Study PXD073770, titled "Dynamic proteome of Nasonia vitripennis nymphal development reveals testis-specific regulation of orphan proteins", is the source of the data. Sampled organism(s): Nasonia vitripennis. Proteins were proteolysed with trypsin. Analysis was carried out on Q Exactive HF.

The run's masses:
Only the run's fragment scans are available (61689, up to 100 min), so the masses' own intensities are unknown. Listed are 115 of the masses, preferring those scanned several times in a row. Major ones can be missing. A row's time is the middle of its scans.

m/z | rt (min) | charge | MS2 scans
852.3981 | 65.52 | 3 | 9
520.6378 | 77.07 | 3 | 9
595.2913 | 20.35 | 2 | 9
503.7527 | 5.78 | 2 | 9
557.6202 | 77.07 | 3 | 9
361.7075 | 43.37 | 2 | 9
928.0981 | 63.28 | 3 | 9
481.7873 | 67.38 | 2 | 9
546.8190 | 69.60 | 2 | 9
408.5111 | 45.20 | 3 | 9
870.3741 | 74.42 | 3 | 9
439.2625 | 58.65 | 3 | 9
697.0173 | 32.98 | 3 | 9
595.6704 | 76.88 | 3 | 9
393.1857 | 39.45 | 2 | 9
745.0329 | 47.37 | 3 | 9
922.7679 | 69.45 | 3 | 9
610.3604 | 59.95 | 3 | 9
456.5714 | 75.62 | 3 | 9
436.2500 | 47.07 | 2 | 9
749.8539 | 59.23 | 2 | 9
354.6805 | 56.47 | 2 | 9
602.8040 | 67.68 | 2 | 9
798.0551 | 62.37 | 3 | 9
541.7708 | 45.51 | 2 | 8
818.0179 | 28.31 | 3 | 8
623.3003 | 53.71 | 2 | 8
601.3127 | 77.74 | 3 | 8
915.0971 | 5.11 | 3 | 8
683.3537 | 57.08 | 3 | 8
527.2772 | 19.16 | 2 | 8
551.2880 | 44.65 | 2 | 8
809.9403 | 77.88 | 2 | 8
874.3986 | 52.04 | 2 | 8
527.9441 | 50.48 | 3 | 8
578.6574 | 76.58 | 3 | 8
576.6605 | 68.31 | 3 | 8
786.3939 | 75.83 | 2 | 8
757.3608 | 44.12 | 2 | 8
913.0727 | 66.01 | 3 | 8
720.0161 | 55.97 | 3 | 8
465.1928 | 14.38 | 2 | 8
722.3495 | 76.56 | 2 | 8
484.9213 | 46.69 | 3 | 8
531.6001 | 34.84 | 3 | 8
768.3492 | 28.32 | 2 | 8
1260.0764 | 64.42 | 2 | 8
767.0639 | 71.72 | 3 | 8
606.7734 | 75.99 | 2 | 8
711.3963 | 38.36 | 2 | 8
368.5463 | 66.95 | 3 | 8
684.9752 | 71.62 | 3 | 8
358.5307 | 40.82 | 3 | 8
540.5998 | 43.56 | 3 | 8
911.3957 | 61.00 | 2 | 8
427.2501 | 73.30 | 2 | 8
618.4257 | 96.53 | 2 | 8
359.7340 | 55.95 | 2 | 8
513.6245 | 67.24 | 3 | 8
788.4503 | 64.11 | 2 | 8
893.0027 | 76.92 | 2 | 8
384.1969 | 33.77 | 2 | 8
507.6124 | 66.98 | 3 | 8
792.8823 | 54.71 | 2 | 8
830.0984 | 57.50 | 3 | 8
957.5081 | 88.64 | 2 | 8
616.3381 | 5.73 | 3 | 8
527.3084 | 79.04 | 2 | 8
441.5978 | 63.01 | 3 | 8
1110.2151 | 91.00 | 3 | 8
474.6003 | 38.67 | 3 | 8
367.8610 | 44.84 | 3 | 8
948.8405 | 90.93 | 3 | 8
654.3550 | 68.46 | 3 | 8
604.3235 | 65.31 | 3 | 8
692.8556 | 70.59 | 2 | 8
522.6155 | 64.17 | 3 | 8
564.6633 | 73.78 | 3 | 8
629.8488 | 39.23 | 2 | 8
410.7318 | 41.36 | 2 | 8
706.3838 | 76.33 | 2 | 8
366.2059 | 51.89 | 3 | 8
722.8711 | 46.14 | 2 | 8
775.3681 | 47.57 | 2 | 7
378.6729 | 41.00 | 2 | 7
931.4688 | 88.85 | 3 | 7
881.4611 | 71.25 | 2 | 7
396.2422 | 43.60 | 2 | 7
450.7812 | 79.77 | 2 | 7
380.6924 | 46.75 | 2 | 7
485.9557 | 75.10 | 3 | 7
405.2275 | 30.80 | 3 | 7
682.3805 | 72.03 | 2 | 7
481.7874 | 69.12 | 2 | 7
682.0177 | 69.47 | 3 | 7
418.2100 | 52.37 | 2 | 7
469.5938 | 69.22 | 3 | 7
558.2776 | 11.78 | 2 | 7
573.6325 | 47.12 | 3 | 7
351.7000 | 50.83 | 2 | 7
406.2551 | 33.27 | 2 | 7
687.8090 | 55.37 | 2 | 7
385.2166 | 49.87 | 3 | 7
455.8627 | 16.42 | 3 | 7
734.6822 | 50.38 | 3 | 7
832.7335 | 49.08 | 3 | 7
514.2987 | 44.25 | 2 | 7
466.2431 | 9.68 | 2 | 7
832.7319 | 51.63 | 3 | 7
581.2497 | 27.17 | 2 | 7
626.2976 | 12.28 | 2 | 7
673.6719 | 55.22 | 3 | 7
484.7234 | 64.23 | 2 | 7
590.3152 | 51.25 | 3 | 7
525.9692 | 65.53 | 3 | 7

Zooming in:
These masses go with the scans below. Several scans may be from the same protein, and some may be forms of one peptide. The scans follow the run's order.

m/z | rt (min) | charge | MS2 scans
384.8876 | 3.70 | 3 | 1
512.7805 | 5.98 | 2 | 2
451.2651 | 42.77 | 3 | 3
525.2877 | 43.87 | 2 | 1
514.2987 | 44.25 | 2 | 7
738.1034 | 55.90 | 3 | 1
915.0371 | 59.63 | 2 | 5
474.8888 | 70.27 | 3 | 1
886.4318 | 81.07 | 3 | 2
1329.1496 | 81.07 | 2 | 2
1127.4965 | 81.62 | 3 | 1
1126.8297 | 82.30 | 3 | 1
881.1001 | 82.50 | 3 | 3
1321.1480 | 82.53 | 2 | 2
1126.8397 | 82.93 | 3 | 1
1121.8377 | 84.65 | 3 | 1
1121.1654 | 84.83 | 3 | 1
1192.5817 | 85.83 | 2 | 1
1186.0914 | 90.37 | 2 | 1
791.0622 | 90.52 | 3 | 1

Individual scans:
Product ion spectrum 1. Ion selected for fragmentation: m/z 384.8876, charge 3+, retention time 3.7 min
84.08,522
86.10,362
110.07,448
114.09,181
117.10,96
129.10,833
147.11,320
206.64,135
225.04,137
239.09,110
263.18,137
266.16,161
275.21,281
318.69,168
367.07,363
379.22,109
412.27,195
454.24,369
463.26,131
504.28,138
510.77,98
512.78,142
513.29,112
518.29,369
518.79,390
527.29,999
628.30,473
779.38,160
Assigned peaks: immonium K-NH3 = 84.08, immonium L/I = 86.10, immonium H = 110.07, y1-H2O = 129.10, y1 = 147.11, y3 2+ = 206.64, y4 2+ = 263.18, int. HK = 266.16, y2 = 275.21, y5-H2O 2+ = 318.69, p-NH3 3+ = 379.22, y3 = 412.27, y7 2+ = 463.26, y8-H2O 2+ = 518.29, y8-NH3 2+ = 518.79, y8 2+ = 527.29, b5 = 628.30
Sequence: VQRDEIHKK, probability 99%
Protein: Beta-ureidopropionase (100113520, A0A7M7G525)

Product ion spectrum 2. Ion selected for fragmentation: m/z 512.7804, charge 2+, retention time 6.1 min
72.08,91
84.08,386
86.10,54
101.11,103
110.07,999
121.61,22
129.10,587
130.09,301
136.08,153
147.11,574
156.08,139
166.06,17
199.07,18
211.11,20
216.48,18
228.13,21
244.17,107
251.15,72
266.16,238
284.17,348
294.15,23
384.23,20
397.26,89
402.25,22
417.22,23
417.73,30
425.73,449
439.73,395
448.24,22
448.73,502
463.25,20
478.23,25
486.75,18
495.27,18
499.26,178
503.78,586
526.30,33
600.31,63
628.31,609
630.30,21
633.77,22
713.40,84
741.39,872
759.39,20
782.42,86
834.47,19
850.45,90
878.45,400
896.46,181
Compared with scan 1, this peptide measures about 128.09 Da lighter. Recurring here: scan 1's b5 and y1. Moved by the same mass, divided by the ion's charge: that scan's y3 to 284.17 (y2 here), y8 2+ to 463.25 (y7 2+ here).
Assigned peaks: immonium V = 72.08, immonium K-NH3 = 84.08, immonium L/I = 86.10, immonium K = 101.11, immonium H = 110.07, y1-H2O = 129.10, y1-NH3 = 130.09, y1 = 147.11, b2-NH3 = 211.11, b2 = 228.13, int. IH = 251.15, y2-H2O = 266.16, y2 = 284.17, b3 = 384.23, y3 = 397.26, b7 2+ = 439.73, y7 2+ = 463.25, b4 = 499.26, p-H2O 2+ = 503.78, y4 = 526.30, a5 = 600.31, b5 = 628.31, a6 = 713.40, b6 = 741.39, b7 = 878.45
Sequence: VQRDEIHK, probability 99%
Protein: Beta-ureidopropionase (100113520, A0A7M7G525)

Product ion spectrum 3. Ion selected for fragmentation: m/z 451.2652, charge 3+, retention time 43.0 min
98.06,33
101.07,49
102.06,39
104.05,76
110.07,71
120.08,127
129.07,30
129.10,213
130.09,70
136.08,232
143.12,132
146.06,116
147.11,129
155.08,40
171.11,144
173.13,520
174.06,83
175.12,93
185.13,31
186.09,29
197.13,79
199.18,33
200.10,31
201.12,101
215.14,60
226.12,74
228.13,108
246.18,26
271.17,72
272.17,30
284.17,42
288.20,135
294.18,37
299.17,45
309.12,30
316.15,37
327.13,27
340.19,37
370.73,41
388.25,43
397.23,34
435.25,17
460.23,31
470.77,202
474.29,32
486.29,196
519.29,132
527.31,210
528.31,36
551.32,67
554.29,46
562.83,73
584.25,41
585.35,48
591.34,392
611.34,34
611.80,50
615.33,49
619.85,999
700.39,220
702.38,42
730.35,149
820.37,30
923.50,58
Assigned peaks: immonium Q = 101.07, immonium E = 102.06, a2 = 143.12, b2 = 171.11, y1 = 175.12, int. GGA = 186.09, b3 = 228.13, a4 = 271.17, y2 = 272.17, b4 = 299.17, y6 2+ = 370.73, y7 2+ = 435.25, y8 2+ = 470.77, y9 2+ = 527.31, y10 2+ = 562.83, y11 2+ = 591.34, y12-NH3 2+ = 611.34, y12 2+ = 619.85, y8-NH3 = 923.50
Sequence: LGGAIAEQLRAPR, probability 99%
Protein: Beta-ureidopropionase (100113520, A0A7M7G525)

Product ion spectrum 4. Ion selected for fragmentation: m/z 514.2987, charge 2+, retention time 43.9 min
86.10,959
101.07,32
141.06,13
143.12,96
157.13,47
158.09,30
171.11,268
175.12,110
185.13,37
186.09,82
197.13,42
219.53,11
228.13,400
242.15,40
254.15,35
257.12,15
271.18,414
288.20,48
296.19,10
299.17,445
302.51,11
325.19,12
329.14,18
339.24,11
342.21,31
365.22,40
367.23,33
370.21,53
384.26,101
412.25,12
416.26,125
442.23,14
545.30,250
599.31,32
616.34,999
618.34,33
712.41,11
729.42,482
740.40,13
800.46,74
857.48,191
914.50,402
Against scan 3, this peptide measures about 324.19 Da lighter. Shared peaks include that scan's b2, b3, b4 and y1. Moved by the same mass, divided by the ion's charge: scan 3's y9 2+ to 365.22 (y6 2+ here).
Assigned peaks: immonium L/I = 86.10, immonium Q = 101.07, a2 = 143.12, int. AI-CO = 157.13, y1-NH3 = 158.09, b2 = 171.11, y1 = 175.12, int. AI = 185.13, int. GGA = 186.09, b3 = 228.13, int. QL = 242.15, y2-NH3 = 271.18, y2 = 288.20, b4 = 299.17, int. AEQ = 329.14, y6 2+ = 365.22, a5 = 384.26, b5 = 412.25, y3 = 416.26, int. IAEQ = 442.23, y4 = 545.30, y5-NH3 = 599.31, y5 = 616.34, y6 = 729.42, b8 = 740.40, y7 = 800.46, y8 = 857.48, y9 = 914.50
Sequence: LGGAIAEQLR, probability 99%
Protein: Beta-ureidopropionase (100113520, A0A7M7G525)

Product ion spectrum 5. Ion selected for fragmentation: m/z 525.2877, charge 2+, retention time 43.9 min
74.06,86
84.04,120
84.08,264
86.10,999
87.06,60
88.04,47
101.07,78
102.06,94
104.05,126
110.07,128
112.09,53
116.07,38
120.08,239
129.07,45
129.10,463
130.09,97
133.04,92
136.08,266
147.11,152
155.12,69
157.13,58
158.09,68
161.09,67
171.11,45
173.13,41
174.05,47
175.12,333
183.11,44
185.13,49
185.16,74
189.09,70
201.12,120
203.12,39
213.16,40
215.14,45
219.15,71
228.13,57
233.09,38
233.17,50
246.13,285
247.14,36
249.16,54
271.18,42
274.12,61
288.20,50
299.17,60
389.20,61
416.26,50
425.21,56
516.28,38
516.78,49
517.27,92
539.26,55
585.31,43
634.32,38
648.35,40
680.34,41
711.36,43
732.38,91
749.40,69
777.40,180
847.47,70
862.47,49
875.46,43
Compared with scan 4, this peptide measures about 21.98 Da heavier. Recurring here: that scan's b2, b3, b4, y1, y2 and y3.
Assigned peaks: immonium Q-NH3 = 84.04, immonium L/I = 86.10, immonium Q = 101.07, immonium R-NH3 = 112.09, y1-NH3 = 158.09, b2 = 171.11, y1 = 175.12, b3 = 228.13, y2-NH3 = 271.18, y2 = 288.20, b4 = 299.17, y3 = 416.26, p-H2O 2+ = 516.28, p-NH3 2+ = 516.78, b7 = 634.32, a9 = 847.47, b9 = 875.46
Sequence: LGGAIAEQLR with a sodium ion in place of a proton (+21.982 Da) (unlocalised), probability 65%
Protein: Beta-ureidopropionase (100113520, A0A7M7G525), if the peptide is right

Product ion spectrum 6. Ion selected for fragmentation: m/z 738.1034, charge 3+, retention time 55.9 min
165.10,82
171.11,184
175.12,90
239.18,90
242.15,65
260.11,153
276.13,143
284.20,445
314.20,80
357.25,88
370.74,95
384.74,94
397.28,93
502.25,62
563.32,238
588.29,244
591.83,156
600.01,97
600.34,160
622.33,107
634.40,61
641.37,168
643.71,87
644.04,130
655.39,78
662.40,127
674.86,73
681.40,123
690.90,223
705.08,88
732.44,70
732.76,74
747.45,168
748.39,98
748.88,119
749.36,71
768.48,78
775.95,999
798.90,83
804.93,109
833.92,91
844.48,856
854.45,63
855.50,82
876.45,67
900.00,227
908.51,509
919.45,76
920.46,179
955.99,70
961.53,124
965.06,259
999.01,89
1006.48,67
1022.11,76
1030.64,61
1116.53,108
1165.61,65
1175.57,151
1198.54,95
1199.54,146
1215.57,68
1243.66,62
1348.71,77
Assigned peaks: b2 = 171.11, y1 = 175.12, int. IQ = 242.15, b3 = 284.20, y6 2+ = 384.74, b4 = 397.28, y10 2+ = 591.83, a6 = 634.40, y11 2+ = 641.37, y17 3+ = 643.71, y17 3+ 13C = 644.04, b6 = 662.40, y18 3+ = 681.40, y12 2+ = 690.90, y19 3+ = 705.08, y13 2+ = 747.45, y6 = 768.48, y14 2+ = 775.95, y15 2+ = 844.48, y16-NH3 2+ = 900.00, y16 2+ = 908.51, y17 2+ = 965.06, b10 = 1030.64
Sequence: VAIIQHGLVVPTSEPIRVQR, probability 99%
Protein: Beta-ureidopropionase (100113520, A0A7M7G525)

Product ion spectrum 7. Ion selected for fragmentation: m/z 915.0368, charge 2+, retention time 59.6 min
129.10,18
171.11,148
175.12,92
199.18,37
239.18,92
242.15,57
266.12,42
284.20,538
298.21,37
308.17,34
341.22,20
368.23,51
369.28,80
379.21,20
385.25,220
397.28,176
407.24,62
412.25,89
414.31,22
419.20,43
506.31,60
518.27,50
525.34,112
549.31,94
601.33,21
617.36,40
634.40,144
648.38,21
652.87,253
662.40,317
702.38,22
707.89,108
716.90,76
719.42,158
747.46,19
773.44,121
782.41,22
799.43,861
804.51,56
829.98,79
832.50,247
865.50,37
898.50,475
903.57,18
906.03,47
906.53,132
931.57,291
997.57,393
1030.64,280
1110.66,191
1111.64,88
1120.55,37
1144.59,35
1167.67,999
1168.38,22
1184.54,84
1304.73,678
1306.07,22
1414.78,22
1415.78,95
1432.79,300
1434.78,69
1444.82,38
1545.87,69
Compared with scan 6, the neutral mass is about 383.23 Da lighter. Shared peaks include that scan's b2, b3, b4, b6, b10 and y1. Moved by the same mass, divided by the ion's charge: scan 6's y6 to 385.25 (y3 here), y15 2+ to 652.87 (y12 2+ here), y16 2+ to 716.90 (y13 2+ here), y17 2+ to 773.44 (y14 2+ here).
Assigned peaks: b2 = 171.11, y1 = 175.12, int. IQ = 242.15, int. QH = 266.12, b3 = 284.20, int. AII = 298.21, int. HGL = 308.17, y3-NH3 = 368.23, a4 = 369.28, y3 = 385.25, b4 = 397.28, int. HGLV = 407.24, b5 = 525.34, y5 = 601.33, a6 = 634.40, y12 2+ = 652.87, b6 = 662.40, y6 = 702.38, y13-H2O 2+ = 707.89, y13 2+ = 716.90, b7 = 719.42, y14 2+ = 773.44, y7-NH3 = 782.41, y7 = 799.43, a8 = 804.51, y15 2+ = 829.98, b8 = 832.50, y16 2+ = 865.50, y8 = 898.50, p-H2O 2+ = 906.03, b9 = 931.57, y9 = 997.57, b10 = 1030.64, y10 = 1110.66, y11 = 1167.67, y12 = 1304.73, y13-H2O = 1414.78, y13 = 1432.79, b14 = 1444.82, y14 = 1545.87
Sequence: VAIIQHGLVVPTSEPIR, probability 99%
Protein: Beta-ureidopropionase (100113520, A0A7M7G525)

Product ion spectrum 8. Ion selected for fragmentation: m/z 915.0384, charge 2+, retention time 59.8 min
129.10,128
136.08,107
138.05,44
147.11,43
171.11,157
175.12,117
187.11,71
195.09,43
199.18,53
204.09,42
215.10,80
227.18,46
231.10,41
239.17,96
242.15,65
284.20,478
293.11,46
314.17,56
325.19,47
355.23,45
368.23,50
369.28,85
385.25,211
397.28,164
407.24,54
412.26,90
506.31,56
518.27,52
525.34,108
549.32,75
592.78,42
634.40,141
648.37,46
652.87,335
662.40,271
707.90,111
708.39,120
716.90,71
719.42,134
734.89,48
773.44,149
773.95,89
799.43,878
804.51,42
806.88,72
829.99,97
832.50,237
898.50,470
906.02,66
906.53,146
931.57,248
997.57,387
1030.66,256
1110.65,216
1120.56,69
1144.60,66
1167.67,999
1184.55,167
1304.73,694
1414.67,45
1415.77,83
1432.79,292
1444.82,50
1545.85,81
Same precursor as scan 7 and at about the same time. The peaks in common include that scan's y10, y11, y12, y12 2+, y13, y13 2+, y14 2+ and y15 2+.
Assigned peaks: b2 = 171.11, y1 = 175.12, int. HG = 195.09, int. II-CO = 199.18, int. II = 227.18, int. IQ = 242.15, b3 = 284.20, int. IIQ = 355.23, y3-NH3 = 368.23, a4 = 369.28, y3 = 385.25, b4 = 397.28, int. HGLV = 407.24, b5 = 525.34, a6 = 634.40, y12 2+ = 652.87, b6 = 662.40, y13-H2O 2+ = 707.90, y13-H2O 2+ 13C = 708.39, y13 2+ = 716.90, b7 = 719.42, y14 2+ = 773.44, y7 = 799.43, a8 = 804.51, y15 2+ = 829.99, b8 = 832.50, y8 = 898.50, b9 = 931.57, y9 = 997.57, y10 = 1110.65, y11 = 1167.67, y12 = 1304.73, y13-NH3 = 1415.77, y13 = 1432.79, b14 = 1444.82
Sequence: VAIIQHGLVVPTSEPIR, probability 99%
Protein: Beta-ureidopropionase (100113520, A0A7M7G525)

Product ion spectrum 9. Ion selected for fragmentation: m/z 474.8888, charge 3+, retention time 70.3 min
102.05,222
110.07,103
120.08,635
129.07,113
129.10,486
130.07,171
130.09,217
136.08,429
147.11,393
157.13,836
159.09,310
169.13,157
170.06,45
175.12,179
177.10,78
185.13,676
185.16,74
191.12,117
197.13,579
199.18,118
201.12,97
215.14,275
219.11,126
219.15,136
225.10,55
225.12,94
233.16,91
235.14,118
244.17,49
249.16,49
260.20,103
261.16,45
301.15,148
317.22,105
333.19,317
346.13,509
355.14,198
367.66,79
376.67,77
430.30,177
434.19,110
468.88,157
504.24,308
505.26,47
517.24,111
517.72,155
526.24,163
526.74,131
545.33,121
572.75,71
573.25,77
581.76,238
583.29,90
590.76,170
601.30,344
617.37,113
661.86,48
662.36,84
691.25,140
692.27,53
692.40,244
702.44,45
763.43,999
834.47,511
Assigned peaks: a1 = 102.05, y1-H2O = 129.10, y1-NH3 = 130.09, y1 = 147.11, a2 = 215.14, b2-H2O = 225.12, y5 2+ = 301.15, y7 2+ = 434.19, p-H2O 3+ = 468.88, y4 = 504.24, y9-H2O 2+ = 517.24, y9 2+ = 526.24, y10-H2O 2+ = 581.76, y5-H2O = 583.29, y10 2+ = 590.76, y5 = 601.30, b6-H2O = 691.25
Sequence: EIEALDLPPMEK with a calcium ion in place of two protons (+37.947 Da); the site is not settled, probability 90%
Protein: Beta-ureidopropionase (100113520, A0A7M7G525)

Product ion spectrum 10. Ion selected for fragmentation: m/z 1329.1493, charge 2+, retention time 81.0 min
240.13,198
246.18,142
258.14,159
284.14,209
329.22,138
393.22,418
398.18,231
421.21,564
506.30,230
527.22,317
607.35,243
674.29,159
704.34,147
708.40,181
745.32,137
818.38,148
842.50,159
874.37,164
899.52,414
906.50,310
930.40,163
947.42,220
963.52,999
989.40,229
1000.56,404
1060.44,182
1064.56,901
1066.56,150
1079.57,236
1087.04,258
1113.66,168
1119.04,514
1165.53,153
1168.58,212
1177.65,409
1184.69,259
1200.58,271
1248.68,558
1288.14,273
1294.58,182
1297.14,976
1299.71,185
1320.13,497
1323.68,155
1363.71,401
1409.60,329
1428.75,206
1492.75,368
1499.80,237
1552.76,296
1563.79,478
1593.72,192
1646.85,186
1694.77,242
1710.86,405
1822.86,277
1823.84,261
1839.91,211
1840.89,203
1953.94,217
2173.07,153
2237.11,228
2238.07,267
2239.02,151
Assigned peaks: b2-H2O = 240.13, y2 = 246.18, b2 = 258.14, int. PW = 284.14, y3-CH4SO = 329.22, y3 = 393.22, int. PWN = 398.18, b3 = 421.21, y4 = 506.30, int. PWNE = 527.22, y5 = 607.35, int. PWNEF = 674.29, b5 = 704.34, y6 = 708.40, b6 = 818.38, y8-CH4SO = 842.50, y9-CH4SO = 899.52, y8 = 906.50, b7-NH3 = 930.40, b7 = 947.42, y9 = 963.52, y10-CH4SO = 1000.56, y10 = 1064.56, y20-CH4SO 2+ = 1087.04, y20 2+ = 1119.04, b9 = 1165.53, y21-CH4SO 2+ = 1168.58, y11 = 1177.65, y12-CH4SO = 1184.69, y21 2+ = 1200.58, y12 = 1248.68, b10 = 1294.58, p-CH4SO 2+ = 1297.14, y13-CH4SO = 1299.71, p-H2O 2+ = 1320.13, y13 = 1363.71, b11 = 1409.60, y14-CH4SO = 1428.75, y14 = 1492.75, y15-CH4SO = 1499.80, y15 = 1563.79, b13 = 1593.72, y16-CH4SO = 1646.85, b14 = 1694.77, y16 = 1710.86, y17-NH3 = 1822.86, y17 = 1839.91, y18 = 1953.94, y20-CH4SO = 2173.07
Sequence: EKYPWNEFAEDALTGPTTTLM(ox)VK, probability 99%
Protein: Beta-ureidopropionase (100113520, A0A7M7G525)

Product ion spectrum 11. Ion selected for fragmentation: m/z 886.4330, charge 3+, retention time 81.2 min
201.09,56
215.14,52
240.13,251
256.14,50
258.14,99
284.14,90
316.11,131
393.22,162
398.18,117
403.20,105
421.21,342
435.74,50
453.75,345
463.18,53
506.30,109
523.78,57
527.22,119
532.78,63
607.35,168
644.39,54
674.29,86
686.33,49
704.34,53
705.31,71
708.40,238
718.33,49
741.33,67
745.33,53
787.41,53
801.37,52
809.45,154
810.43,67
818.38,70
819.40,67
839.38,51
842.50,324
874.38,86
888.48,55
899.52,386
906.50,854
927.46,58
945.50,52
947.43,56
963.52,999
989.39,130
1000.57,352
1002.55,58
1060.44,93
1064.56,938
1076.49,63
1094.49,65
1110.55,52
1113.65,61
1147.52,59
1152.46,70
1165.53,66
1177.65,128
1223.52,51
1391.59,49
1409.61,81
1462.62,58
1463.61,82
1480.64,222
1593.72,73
Same neutral mass as scan 10, in a different charge state and at about the same time. Recurring here: scan 10's y3, y4, y5, y6, y8, y9, y10 and y11.
Assigned peaks: int. AE = 201.09, int. LT = 215.14, b2-H2O = 240.13, int. PW-CO = 256.14, b2 = 258.14, int. PW = 284.14, int. AED = 316.11, y3 = 393.22, int. PWN = 398.18, b3-H2O = 403.20, b3 = 421.21, y8 2+ = 453.75, int. FAED = 463.18, y4 = 506.30, y10-H2O 2+ = 523.78, int. PWNE = 527.22, y10 2+ = 532.78, y5 = 607.35, y6-CH4SO = 644.39, int. PWNEF = 674.29, b5-H2O = 686.33, b5 = 704.34, b11 2+ = 705.31, y6 = 708.40, int. PWNEFA = 745.33, y7 = 809.45, b6 = 818.38, b14-NH3 2+ = 839.38, y8-CH4SO = 842.50, y8-H2O = 888.48, y9-CH4SO = 899.52, y8 = 906.50, y9-H2O = 945.50, b7 = 947.43, y9 = 963.52, y10-CH4SO = 1000.57, y10 = 1064.56, b19 2+ = 1076.49, b8 = 1094.49, y11-CH4SO = 1113.65, b9-H2O = 1147.52, b9 = 1165.53, y11 = 1177.65, b11-H2O = 1391.59, b11 = 1409.61, b12-H2O = 1462.62, b12-NH3 = 1463.61, b12 = 1480.64, b13 = 1593.72
Sequence: EKYPWNEFAEDALTGPTTTLM(ox)VK, probability 99%
Protein: Beta-ureidopropionase (100113520, A0A7M7G525)

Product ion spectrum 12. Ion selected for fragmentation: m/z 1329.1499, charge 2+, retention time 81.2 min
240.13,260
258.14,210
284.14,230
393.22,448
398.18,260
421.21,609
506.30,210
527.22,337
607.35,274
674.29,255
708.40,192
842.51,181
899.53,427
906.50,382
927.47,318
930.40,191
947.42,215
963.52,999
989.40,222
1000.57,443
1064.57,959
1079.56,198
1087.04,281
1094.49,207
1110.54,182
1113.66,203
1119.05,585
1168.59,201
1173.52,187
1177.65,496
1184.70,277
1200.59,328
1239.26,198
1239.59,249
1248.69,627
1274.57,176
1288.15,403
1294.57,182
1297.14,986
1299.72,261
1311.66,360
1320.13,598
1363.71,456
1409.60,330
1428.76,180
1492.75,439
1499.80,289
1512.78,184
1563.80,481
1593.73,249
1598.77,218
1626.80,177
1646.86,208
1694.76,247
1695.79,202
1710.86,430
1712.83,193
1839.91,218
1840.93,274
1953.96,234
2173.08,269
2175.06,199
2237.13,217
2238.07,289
Same precursor as scan 10 and at about the same time. Recurring here: that scan's y13, y14, y15, y16, y17, y18, y20 2+ and y21 2+.
Assigned peaks: b2-H2O = 240.13, b2 = 258.14, int. PW = 284.14, y3 = 393.22, int. PWN = 398.18, b3 = 421.21, y4 = 506.30, int. PWNE = 527.22, y5 = 607.35, int. PWNEF = 674.29, y6 = 708.40, y9-CH4SO = 899.53, y8 = 906.50, b7-NH3 = 930.40, b7 = 947.42, y9 = 963.52, y10-CH4SO = 1000.57, y10 = 1064.57, y20-CH4SO 2+ = 1087.04, b8 = 1094.49, y20-NH3 2+ = 1110.54, y11-CH4SO = 1113.66, y20 2+ = 1119.05, y11 = 1177.65, y21 2+ = 1200.59, y12 = 1248.69, b10 = 1294.57, p-CH4SO 2+ = 1297.14, y13-CH4SO = 1299.72, p-H2O 2+ = 1320.13, y13 = 1363.71, b11 = 1409.60, y14-CH4SO = 1428.76, y14 = 1492.75, y15-CH4SO = 1499.80, y15 = 1563.80, b13 = 1593.73, y16-CH4SO = 1646.86, b14 = 1694.76, y16 = 1710.86, y17 = 1839.91, y17 13C = 1840.93, y18 = 1953.96, y20-CH4SO = 2173.08
Sequence: EKYPWNEFAEDALTGPTTTLM(ox)VK, probability 99%
Protein: Beta-ureidopropionase (100113520, A0A7M7G525)

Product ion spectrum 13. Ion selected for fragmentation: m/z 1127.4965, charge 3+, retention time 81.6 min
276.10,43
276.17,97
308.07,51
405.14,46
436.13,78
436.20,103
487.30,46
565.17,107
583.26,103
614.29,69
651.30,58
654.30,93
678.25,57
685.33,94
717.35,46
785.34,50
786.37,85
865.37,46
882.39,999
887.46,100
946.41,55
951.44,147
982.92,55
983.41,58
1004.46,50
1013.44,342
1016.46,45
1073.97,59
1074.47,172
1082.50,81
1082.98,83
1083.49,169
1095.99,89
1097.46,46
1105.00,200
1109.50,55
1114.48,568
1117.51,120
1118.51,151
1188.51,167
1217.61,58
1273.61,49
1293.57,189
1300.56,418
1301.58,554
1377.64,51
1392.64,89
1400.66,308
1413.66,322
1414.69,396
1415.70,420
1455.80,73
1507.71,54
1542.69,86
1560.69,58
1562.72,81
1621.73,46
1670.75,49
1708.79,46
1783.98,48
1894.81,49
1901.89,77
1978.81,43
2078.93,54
Assigned peaks: int. M(ox)Q = 276.10, y2 = 276.17, int. C(cam)M(ox) = 308.07, int. M(ox)QE = 405.14, int. C(cam)M(ox)Q = 436.13, y3 = 436.20, int. C(cam)M(ox)QE = 565.17, y4 = 583.26, b5 = 614.29, b12 2+ = 651.30, y5 = 654.30, b6 = 685.33, y6 = 785.34, b7 = 786.37, y7-NH3 = 865.37, y7 = 882.39, b8 = 946.41, b17 2+ = 982.92, y8 = 1013.44, b10 = 1074.47, y9-NH3 = 1097.46, y9 = 1114.48, b11 = 1188.51, a12 = 1273.61, y10 = 1300.56, b12 = 1301.58, b13 = 1400.66, y11 = 1413.66, y12 = 1542.69, b14 = 1560.69, y13 = 1670.75
Sequence: YIEHAATC(cam)GANIVC(cam)M(ox)QELWTMPMAFC(cam)TR as its M+3 isotope, probability 95%
Protein: Beta-ureidopropionase (100113520, A0A7M7G525)

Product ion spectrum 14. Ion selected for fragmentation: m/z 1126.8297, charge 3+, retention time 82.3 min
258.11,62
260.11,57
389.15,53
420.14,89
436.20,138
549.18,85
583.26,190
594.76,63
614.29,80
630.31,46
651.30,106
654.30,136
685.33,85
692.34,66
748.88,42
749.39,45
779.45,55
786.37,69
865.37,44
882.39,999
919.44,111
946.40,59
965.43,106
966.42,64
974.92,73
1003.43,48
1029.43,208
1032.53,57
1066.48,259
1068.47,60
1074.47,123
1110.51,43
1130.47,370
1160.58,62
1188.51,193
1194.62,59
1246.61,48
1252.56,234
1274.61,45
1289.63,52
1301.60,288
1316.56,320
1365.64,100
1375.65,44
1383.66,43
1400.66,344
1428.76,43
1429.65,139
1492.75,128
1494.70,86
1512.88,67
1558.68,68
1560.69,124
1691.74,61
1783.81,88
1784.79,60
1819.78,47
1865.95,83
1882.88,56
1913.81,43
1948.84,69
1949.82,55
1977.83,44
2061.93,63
Assigned peaks: int. QE = 258.11, int. VC(cam) = 260.11, int. MQE = 389.15, int. C(cam)MQ = 420.14, y3 = 436.20, int. C(cam)MQE = 549.18, y4 = 583.26, b11 2+ = 594.76, b5 = 614.29, b12 2+ = 651.30, y5 = 654.30, b6 = 685.33, b7 = 786.37, y7-NH3 = 865.37, y7 = 882.39, b8 = 946.40, y8-CH4SO = 965.43, b17-NH3 2+ = 966.42, b17 2+ = 974.92, b9 = 1003.43, y8 = 1029.43, y9-CH4SO = 1066.48, b10 = 1074.47, y9 = 1130.47, b11 = 1188.51, y10-CH4SO = 1252.56, b12 = 1301.60, y10 = 1316.56, y11-CH4SO = 1365.64, b13 = 1400.66, y11 = 1429.65, y12 = 1558.68, b14 = 1560.69, b15 = 1691.74, b16 = 1819.78, y15-CH4SO = 1913.81, b17 = 1948.84, y15 = 1977.83, b18 = 2061.93
Sequence: YIEHAATC(cam)GANIVC(cam)MQELWTM(ox)PMAFC(cam)TR as its M+1 isotope, probability 99%
Protein: Beta-ureidopropionase (100113520, A0A7M7G525)

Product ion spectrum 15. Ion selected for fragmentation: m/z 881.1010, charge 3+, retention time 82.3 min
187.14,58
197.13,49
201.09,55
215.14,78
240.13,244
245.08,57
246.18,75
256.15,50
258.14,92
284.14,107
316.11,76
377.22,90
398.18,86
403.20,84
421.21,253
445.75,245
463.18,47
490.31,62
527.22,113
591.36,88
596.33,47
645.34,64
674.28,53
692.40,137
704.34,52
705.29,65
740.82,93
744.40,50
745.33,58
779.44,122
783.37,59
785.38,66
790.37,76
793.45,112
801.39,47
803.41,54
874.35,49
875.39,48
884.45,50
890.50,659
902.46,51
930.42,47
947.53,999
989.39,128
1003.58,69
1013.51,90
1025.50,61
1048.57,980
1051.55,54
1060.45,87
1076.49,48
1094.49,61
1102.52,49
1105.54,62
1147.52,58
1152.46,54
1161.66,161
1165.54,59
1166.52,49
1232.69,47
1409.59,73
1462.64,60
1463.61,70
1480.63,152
Relative to scan 11, the neutral mass is about 16.00 Da lighter. The peaks in common include scan 11's b3, b5, b8, b9, b11, b11 2+, b12 and b19 2+. Moved by the same mass: scan 11's y3 to 377.22, y4 to 490.31, y5 to 591.36, y6 to 692.40, y7 to 793.45.
Assigned peaks: int. LT-CO = 187.14, int. LT-H2O = 197.13, int. AE = 201.09, int. LT = 215.14, b2-H2O = 240.13, int. ED = 245.08, y2 = 246.18, int. PW-CO = 256.15, b2 = 258.14, int. PW = 284.14, int. AED = 316.11, y3 = 377.22, int. PWN = 398.18, b3-H2O = 403.20, b3 = 421.21, y8 2+ = 445.75, int. FAED = 463.18, y4 = 490.31, int. PWNE = 527.22, y5 = 591.36, y6 = 692.40, b5 = 704.34, b11 2+ = 705.29, b12 2+ = 740.82, int. PWNEFA = 745.33, y7 = 793.45, y8 = 890.50, b7-NH3 = 930.42, y9 = 947.53, y10 = 1048.57, b19 2+ = 1076.49, b8 = 1094.49, y20-NH3 2+ = 1102.52, b9-H2O = 1147.52, y11 = 1161.66, b9 = 1165.54, y12 = 1232.69, b11 = 1409.59, b12-H2O = 1462.64, b12-NH3 = 1463.61, b12 = 1480.63
Sequence: EKYPWNEFAEDALTGPTTTLMVK, probability 99%
Protein: Beta-ureidopropionase (100113520, A0A7M7G525)

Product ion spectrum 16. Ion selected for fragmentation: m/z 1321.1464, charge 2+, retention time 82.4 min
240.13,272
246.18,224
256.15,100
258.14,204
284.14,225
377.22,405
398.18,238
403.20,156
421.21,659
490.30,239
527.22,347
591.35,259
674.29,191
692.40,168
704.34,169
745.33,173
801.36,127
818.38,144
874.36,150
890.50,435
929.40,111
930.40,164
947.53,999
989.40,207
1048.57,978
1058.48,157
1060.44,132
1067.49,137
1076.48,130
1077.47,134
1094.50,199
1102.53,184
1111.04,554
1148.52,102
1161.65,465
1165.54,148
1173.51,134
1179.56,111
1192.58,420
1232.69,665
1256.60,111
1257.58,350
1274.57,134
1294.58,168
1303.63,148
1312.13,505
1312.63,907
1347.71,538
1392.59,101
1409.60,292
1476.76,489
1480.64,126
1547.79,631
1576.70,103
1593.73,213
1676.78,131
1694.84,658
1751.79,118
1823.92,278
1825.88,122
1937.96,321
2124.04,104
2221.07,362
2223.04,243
Same neutral mass as scan 15, at another charge and at about the same time. Shared peaks include that scan's y4, y5, y6, y8, y9, y10, y11 and y12.
Assigned peaks: b2-H2O = 240.13, y2 = 246.18, int. PW-CO = 256.15, b2 = 258.14, int. PW = 284.14, y3 = 377.22, int. PWN = 398.18, b3-H2O = 403.20, b3 = 421.21, y4 = 490.30, int. PWNE = 527.22, y5 = 591.35, y6 = 692.40, b5 = 704.34, int. PWNEFA = 745.33, b6-NH3 = 801.36, b6 = 818.38, y8 = 890.50, b7-H2O = 929.40, b7-NH3 = 930.40, y9 = 947.53, y10 = 1048.57, b19-H2O 2+ = 1067.49, b8-NH3 = 1077.47, b8 = 1094.50, y20-NH3 2+ = 1102.53, y20 2+ = 1111.04, b9-NH3 = 1148.52, y11 = 1161.65, b9 = 1165.54, y21 2+ = 1192.58, y12 = 1232.69, b10 = 1294.58, p-H2O 2+ = 1312.13, p-NH3 2+ = 1312.63, y13 = 1347.71, b11-NH3 = 1392.59, b11 = 1409.60, y14 = 1476.76, b12 = 1480.64, y15 = 1547.79, b13-NH3 = 1576.70, b13 = 1593.73, b14-H2O = 1676.78, y16 = 1694.84, b15 = 1751.79, y17 = 1823.92, y18 = 1937.96, y19 = 2124.04, y20 = 2221.07
Sequence: EKYPWNEFAEDALTGPTTTLMVK, probability 99%
Protein: Beta-ureidopropionase (100113520, A0A7M7G525)

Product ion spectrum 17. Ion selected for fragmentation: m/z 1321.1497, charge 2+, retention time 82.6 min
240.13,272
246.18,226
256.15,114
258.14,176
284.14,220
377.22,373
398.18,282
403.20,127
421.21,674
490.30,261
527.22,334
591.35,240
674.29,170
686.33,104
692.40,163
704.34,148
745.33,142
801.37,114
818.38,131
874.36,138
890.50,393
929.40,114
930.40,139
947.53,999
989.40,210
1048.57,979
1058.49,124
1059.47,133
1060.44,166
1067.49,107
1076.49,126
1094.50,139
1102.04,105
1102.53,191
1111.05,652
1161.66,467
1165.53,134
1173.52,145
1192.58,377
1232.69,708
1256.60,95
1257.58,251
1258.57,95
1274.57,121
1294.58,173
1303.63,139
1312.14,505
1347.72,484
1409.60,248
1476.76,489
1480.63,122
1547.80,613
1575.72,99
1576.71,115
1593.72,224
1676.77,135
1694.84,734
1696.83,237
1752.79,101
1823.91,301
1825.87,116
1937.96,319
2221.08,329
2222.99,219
Same neutral mass as scan 15, in a different charge state and at about the same time. Recurring here: scan 15's y4, y5, y6, y8, y9, y10, y11 and y12.
Assigned peaks: b2-H2O = 240.13, y2 = 246.18, int. PW-CO = 256.15, b2 = 258.14, int. PW = 284.14, y3 = 377.22, int. PWN = 398.18, b3-H2O = 403.20, b3 = 421.21, y4 = 490.30, int. PWNE = 527.22, y5 = 591.35, int. PWNEF = 674.29, b5-H2O = 686.33, y6 = 692.40, b5 = 704.34, int. PWNEFA = 745.33, b6-NH3 = 801.37, b6 = 818.38, y8 = 890.50, b7-NH3 = 930.40, y9 = 947.53, y10 = 1048.57, b19-H2O 2+ = 1067.49, b19 2+ = 1076.49, b8 = 1094.50, y20-H2O 2+ = 1102.04, y20-NH3 2+ = 1102.53, y20 2+ = 1111.05, y11 = 1161.66, b9 = 1165.53, y21 2+ = 1192.58, y12 = 1232.69, b10 = 1294.58, p-H2O 2+ = 1312.14, y13 = 1347.72, b11 = 1409.60, y14 = 1476.76, b12 = 1480.63, y15 = 1547.80, b13-H2O = 1575.72, b13-NH3 = 1576.71, b13 = 1593.72, b14-H2O = 1676.77, y17 = 1823.91, y18 = 1937.96, y20 = 2221.08
Sequence: EKYPWNEFAEDALTGPTTTLMVK, probability 99%
Protein: Beta-ureidopropionase (100113520, A0A7M7G525)

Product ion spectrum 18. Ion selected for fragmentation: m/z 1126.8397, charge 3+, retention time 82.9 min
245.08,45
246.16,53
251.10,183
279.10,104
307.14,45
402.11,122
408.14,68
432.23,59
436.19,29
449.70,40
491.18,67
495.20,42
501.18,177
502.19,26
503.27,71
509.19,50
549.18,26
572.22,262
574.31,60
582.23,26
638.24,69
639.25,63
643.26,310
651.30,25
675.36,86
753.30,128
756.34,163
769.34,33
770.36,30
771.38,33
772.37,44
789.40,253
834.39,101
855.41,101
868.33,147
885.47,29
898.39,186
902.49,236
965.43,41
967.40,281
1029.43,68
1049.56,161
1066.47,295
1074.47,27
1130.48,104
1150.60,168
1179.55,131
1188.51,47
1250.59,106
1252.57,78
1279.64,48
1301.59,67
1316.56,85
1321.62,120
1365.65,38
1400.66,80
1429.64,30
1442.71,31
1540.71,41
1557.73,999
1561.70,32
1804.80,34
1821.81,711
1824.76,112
Assigned peaks: y3 = 436.19, y7 2+ = 449.70, b12 2+ = 651.30, y7-CH4SO = 834.39, y7 = 898.39, y8-CH4SO = 965.43, y8 = 1029.43, b10 = 1074.47, y9 = 1130.48, b11 = 1188.51, b12 = 1301.59, y10 = 1316.56, y11-CH4SO = 1365.65, b13 = 1400.66, y11 = 1429.64
Sequence: YIEHAATC(cam)GANIVC(cam)MQELWTMPM(ox)AFC(cam)TR as its M+1 isotope, probability 85%
Protein: Beta-ureidopropionase (100113520, A0A7M7G525)

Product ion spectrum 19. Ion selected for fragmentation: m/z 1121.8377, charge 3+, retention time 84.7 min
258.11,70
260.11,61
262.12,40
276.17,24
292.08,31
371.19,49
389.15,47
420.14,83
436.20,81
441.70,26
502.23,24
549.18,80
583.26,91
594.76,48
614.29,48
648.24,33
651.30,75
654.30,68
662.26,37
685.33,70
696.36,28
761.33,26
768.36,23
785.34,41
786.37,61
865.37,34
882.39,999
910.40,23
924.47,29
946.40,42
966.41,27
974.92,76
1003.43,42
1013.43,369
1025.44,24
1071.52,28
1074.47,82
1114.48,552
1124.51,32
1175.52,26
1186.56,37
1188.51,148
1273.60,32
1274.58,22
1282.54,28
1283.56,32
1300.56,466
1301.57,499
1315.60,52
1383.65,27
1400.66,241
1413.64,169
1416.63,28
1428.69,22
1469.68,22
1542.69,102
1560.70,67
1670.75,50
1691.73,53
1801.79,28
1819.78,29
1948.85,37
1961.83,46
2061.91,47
Assigned peaks: int. QE = 258.11, int. VC(cam) = 260.11, y2 = 276.17, int. C(cam)M = 292.08, int. QEL = 371.19, int. MQE = 389.15, int. C(cam)MQ = 420.14, y3 = 436.20, y7 2+ = 441.70, int. MQEL = 502.23, int. C(cam)MQE = 549.18, y4 = 583.26, b11 2+ = 594.76, b5 = 614.29, b12 2+ = 651.30, y5 = 654.30, b6 = 685.33, b7-H2O = 768.36, y6 = 785.34, b7 = 786.37, y7-NH3 = 865.37, y7 = 882.39, b16 2+ = 910.40, b8 = 946.40, b17-NH3 2+ = 966.41, b17 2+ = 974.92, b9 = 1003.43, y8 = 1013.43, b10 = 1074.47, y9 = 1114.48, b11 = 1188.51, y10 = 1300.56, y10 13C = 1301.57, b13 = 1400.66, y11 = 1413.64, y12 = 1542.69, b14 = 1560.70, y13 = 1670.75, b15 = 1691.73, y14 = 1801.79, b16 = 1819.78, b17 = 1948.85, y15 = 1961.83, b18 = 2061.91
Sequence: YIEHAATC(cam)GANIVC(cam)MQELWTMPMAFC(cam)TR as its M+2 isotope, probability 99%
Protein: Beta-ureidopropionase (100113520, A0A7M7G525)

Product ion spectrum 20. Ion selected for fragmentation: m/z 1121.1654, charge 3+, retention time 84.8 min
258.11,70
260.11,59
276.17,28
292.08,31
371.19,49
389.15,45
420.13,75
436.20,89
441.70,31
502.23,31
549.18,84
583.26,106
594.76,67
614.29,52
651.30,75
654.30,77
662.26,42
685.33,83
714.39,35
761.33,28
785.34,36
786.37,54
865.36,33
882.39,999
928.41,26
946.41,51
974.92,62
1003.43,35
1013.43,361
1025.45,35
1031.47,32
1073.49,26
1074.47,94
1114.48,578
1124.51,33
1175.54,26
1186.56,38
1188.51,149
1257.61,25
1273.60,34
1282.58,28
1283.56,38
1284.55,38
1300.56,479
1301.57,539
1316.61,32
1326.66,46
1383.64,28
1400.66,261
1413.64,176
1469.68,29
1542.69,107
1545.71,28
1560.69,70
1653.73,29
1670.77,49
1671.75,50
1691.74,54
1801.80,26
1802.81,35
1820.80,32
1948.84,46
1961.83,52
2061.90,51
Assigned peaks: int. QE = 258.11, int. VC(cam) = 260.11, y2 = 276.17, int. C(cam)M = 292.08, int. QEL = 371.19, int. MQE = 389.15, int. C(cam)MQ = 420.13, y3 = 436.20, y7 2+ = 441.70, int. C(cam)MQE = 549.18, y4 = 583.26, b11 2+ = 594.76, b5 = 614.29, b12 2+ = 651.30, y5 = 654.30, b6 = 685.33, y6 = 785.34, b7 = 786.37, y7-NH3 = 865.36, y7 = 882.39, b8 = 946.41, b17 2+ = 974.92, b9 = 1003.43, y8 = 1013.43, b18 2+ = 1031.47, b10 = 1074.47, y9 = 1114.48, b11 = 1188.51, b12-NH3 = 1284.55, y10 = 1300.56, y10 13C = 1301.57, b13-NH3 = 1383.64, b13 = 1400.66, y11 = 1413.64, y12 = 1542.69, b14 = 1560.69, b15 = 1691.74, y14 = 1801.80, y14 13C = 1802.81, b17 = 1948.84, y15 = 1961.83, b18 = 2061.90
Sequence: YIEHAATC(cam)GANIVC(cam)MQELWTMPMAFC(cam)TR, probability 99%
Protein: Beta-ureidopropionase (100113520, A0A7M7G525)

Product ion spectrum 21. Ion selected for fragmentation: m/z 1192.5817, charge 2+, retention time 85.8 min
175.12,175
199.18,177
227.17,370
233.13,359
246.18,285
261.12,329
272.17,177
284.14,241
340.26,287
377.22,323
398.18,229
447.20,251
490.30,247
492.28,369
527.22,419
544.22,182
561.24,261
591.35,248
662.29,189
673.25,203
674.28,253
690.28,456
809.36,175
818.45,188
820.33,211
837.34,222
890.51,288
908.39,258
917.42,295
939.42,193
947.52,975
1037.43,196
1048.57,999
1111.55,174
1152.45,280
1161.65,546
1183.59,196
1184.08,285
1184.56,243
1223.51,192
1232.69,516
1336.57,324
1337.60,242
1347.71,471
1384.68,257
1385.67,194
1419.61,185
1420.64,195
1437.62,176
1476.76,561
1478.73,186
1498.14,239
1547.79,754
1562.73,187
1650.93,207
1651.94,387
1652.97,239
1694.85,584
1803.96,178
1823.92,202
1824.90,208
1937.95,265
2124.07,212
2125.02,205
Against scan 16, this peptide measures about 257.13 Da lighter. The peaks in common include that scan's y11, y12, y13, y14, y15, y16, y17 and y18. Moved by the same mass: that scan's b5 to 447.20 (b3 here), b6 to 561.24 (b4 here), b9 to 908.39 (b7 here), b10 to 1037.43 (b8 here), b11 to 1152.45 (b9 here).
Assigned peaks: a2 = 233.13, y2 = 246.18, b2 = 261.12, int. PW = 284.14, y3 = 377.22, int. PWN = 398.18, b3 = 447.20, y4 = 490.30, int. PWNE = 527.22, b4-NH3 = 544.22, b4 = 561.24, y5 = 591.35, a5 = 662.29, b5-NH3 = 673.25, b5 = 690.28, b6-NH3 = 820.33, y8 = 890.51, b7 = 908.39, y9 = 947.52, b8 = 1037.43, y10 = 1048.57, b9 = 1152.45, y11 = 1161.65, p-NH3 2+ = 1184.08, b10 = 1223.51, y12 = 1232.69, b11 = 1336.57, y13 = 1347.71, b12-H2O = 1419.61, b12 = 1437.62, y14 = 1476.76, y15 = 1547.79, y16 = 1694.85, y17 = 1823.92, y18 = 1937.95
Sequence: YPWNEFAEDALTGPTTTLMVK, probability 99%
Protein: Beta-ureidopropionase (100113520, A0A7M7G525)

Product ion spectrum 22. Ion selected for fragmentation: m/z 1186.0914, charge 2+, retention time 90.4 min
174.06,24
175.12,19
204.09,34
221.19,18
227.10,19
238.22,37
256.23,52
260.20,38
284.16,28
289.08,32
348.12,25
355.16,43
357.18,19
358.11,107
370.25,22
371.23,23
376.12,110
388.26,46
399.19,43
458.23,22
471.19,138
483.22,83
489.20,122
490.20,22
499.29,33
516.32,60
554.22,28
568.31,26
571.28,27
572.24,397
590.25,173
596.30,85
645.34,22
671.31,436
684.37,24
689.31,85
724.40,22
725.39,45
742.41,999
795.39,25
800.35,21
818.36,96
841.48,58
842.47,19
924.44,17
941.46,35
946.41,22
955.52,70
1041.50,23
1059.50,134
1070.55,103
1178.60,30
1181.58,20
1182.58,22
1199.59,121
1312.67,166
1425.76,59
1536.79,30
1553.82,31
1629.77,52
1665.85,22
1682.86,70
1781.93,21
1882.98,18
Assigned peaks: b1 = 174.06, int. PE = 227.10, y2 = 260.20, b2 = 289.08, a3 = 348.12, int. PEQ = 355.16, int. VEQ = 357.18, b3-H2O = 358.11, b3 = 376.12, y3 = 388.26, b4-H2O = 471.19, int. PEQQ = 483.22, b4 = 489.20, y4-NH3 = 499.29, y4 = 516.32, b5-H2O = 572.24, b5 = 590.25, int. PEQQL = 596.30, b6-H2O = 671.31, b6 = 689.31, y6-H2O = 724.40, y6-NH3 = 725.39, y6 = 742.41, b7-H2O = 800.35, b7 = 818.36, y7 = 841.48, b8 = 946.41, y8 = 955.52, b9-H2O = 1041.50, b9 = 1059.50, y9 = 1070.55, y10-H2O = 1181.58, y10 = 1199.59, y11 = 1312.67, y12 = 1425.76, y13-NH3 = 1536.79, y13 = 1553.82, b14 = 1629.77, y14-NH3 = 1665.85, y14 = 1682.86, y15 = 1781.93, y16 = 1882.98
Sequence: (ac)-MDSLTVEQILEDNVPEQQLK, probability 99%
Protein: Beta-ureidopropionase (100113520, A0A7M7G525)

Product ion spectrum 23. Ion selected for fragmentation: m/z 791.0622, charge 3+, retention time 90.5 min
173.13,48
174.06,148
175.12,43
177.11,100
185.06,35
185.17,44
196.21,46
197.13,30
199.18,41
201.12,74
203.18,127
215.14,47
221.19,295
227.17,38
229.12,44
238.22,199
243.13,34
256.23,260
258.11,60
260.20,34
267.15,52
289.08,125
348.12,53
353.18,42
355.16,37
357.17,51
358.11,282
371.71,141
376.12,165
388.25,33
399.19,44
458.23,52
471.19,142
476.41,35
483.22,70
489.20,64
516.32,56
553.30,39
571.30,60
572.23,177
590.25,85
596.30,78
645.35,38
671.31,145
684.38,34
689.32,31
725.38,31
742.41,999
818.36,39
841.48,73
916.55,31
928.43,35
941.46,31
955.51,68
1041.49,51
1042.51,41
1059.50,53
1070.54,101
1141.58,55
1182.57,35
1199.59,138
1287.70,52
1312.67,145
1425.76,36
Same neutral mass as scan 22, at another charge and at about the same time. The peaks in common include that scan's y4, y6, y7, y8, y9, y10, y11 and y12.
Assigned peaks: int. SL-CO = 173.13, b1 = 174.06, int. VP = 197.13, int. IL-CO = 199.18, int. SL = 201.12, int. LT = 215.14, int. IL = 227.17, int. VE = 229.12, int. LE = 243.13, int. EQ = 258.11, y2 = 260.20, b2 = 289.08, a3 = 348.12, int. PEQ = 355.16, int. VEQ = 357.17, b3-H2O = 358.11, y6 2+ = 371.71, b3 = 376.12, y3 = 388.25, b4-H2O = 471.19, int. PEQQ = 483.22, b4 = 489.20, y4 = 516.32, b5-H2O = 572.23, b5 = 590.25, int. PEQQL = 596.30, y5 = 645.35, b6-H2O = 671.31, b6 = 689.32, y6-NH3 = 725.38, y6 = 742.41, b7 = 818.36, y7 = 841.48, y8 = 955.51, b9-H2O = 1041.49, b9 = 1059.50, y9 = 1070.54, y10 = 1199.59, y11 = 1312.67, y12 = 1425.76
Sequence: (ac)-MDSLTVEQILEDNVPEQQLK, probability 99%
Protein: Beta-ureidopropionase (100113520, A0A7M7G525)

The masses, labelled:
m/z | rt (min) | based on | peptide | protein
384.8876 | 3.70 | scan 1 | VQRDEIHKK | Beta-ureidopropionase (A0A7M7G525)
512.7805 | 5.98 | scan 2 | VQRDEIHK | Beta-ureidopropionase (A0A7M7G525)
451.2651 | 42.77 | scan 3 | LGGAIAEQLRAPR | Beta-ureidopropionase (A0A7M7G525)
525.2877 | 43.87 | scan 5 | LGGAIAEQLR + a sodium ion in place of a proton (+21.982 Da) (site open) (uncertain) | Beta-ureidopropionase (A0A7M7G525), if the peptide is right
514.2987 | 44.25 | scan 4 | LGGAIAEQLR | Beta-ureidopropionase (A0A7M7G525)
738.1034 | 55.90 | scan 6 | VAIIQHGLVVPTSEPIRVQR | Beta-ureidopropionase (A0A7M7G525)
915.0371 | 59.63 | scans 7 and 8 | VAIIQHGLVVPTSEPIR | Beta-ureidopropionase (A0A7M7G525)
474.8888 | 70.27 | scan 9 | EIEALDLPPMEK and a calcium ion in place of two protons (+37.947 Da), position not fixed by the fragments | Beta-ureidopropionase (A0A7M7G525)
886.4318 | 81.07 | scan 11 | EKYPWNEFAEDALTGPTTTLM(ox)VK | Beta-ureidopropionase (A0A7M7G525)
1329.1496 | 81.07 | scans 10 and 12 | EKYPWNEFAEDALTGPTTTLM(ox)VK | Beta-ureidopropionase (A0A7M7G525)
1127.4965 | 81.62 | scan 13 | YIEHAATC(cam)GANIVC(cam)M(ox)QELWTMPMAFC(cam)TR as its M+3 isotope | Beta-ureidopropionase (A0A7M7G525)
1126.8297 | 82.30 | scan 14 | YIEHAATC(cam)GANIVC(cam)MQELWTM(ox)PMAFC(cam)TR as its M+1 isotope | Beta-ureidopropionase (A0A7M7G525)
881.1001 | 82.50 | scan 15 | EKYPWNEFAEDALTGPTTTLMVK | Beta-ureidopropionase (A0A7M7G525)
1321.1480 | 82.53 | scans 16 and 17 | EKYPWNEFAEDALTGPTTTLMVK | Beta-ureidopropionase (A0A7M7G525)
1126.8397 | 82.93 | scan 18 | YIEHAATC(cam)GANIVC(cam)MQELWTMPM(ox)AFC(cam)TR as its M+1 isotope | Beta-ureidopropionase (A0A7M7G525)
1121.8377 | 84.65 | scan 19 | YIEHAATC(cam)GANIVC(cam)MQELWTMPMAFC(cam)TR as its M+2 isotope | Beta-ureidopropionase (A0A7M7G525)
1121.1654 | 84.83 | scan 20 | YIEHAATC(cam)GANIVC(cam)MQELWTMPMAFC(cam)TR | Beta-ureidopropionase (A0A7M7G525)
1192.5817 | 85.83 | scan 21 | YPWNEFAEDALTGPTTTLMVK | Beta-ureidopropionase (A0A7M7G525)
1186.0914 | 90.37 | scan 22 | (ac)-MDSLTVEQILEDNVPEQQLK | Beta-ureidopropionase (A0A7M7G525)
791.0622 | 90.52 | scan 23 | (ac)-MDSLTVEQILEDNVPEQQLK | Beta-ureidopropionase (A0A7M7G525)

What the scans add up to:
- Scans 1, 2, 3, 4, 6, 7, 8, 9, 10, 11, 12, 13, 14, 15, 16, 17, 18, 19, 20, 21, 22 and 23: 11 peptides of Beta-ureidopropionase (100113520, A0A7M7G525). These scans cover residues 1-20, 30-41, 52-64, 68-93 and 97-147 of its 378 residues. Scan 5 may belong here too.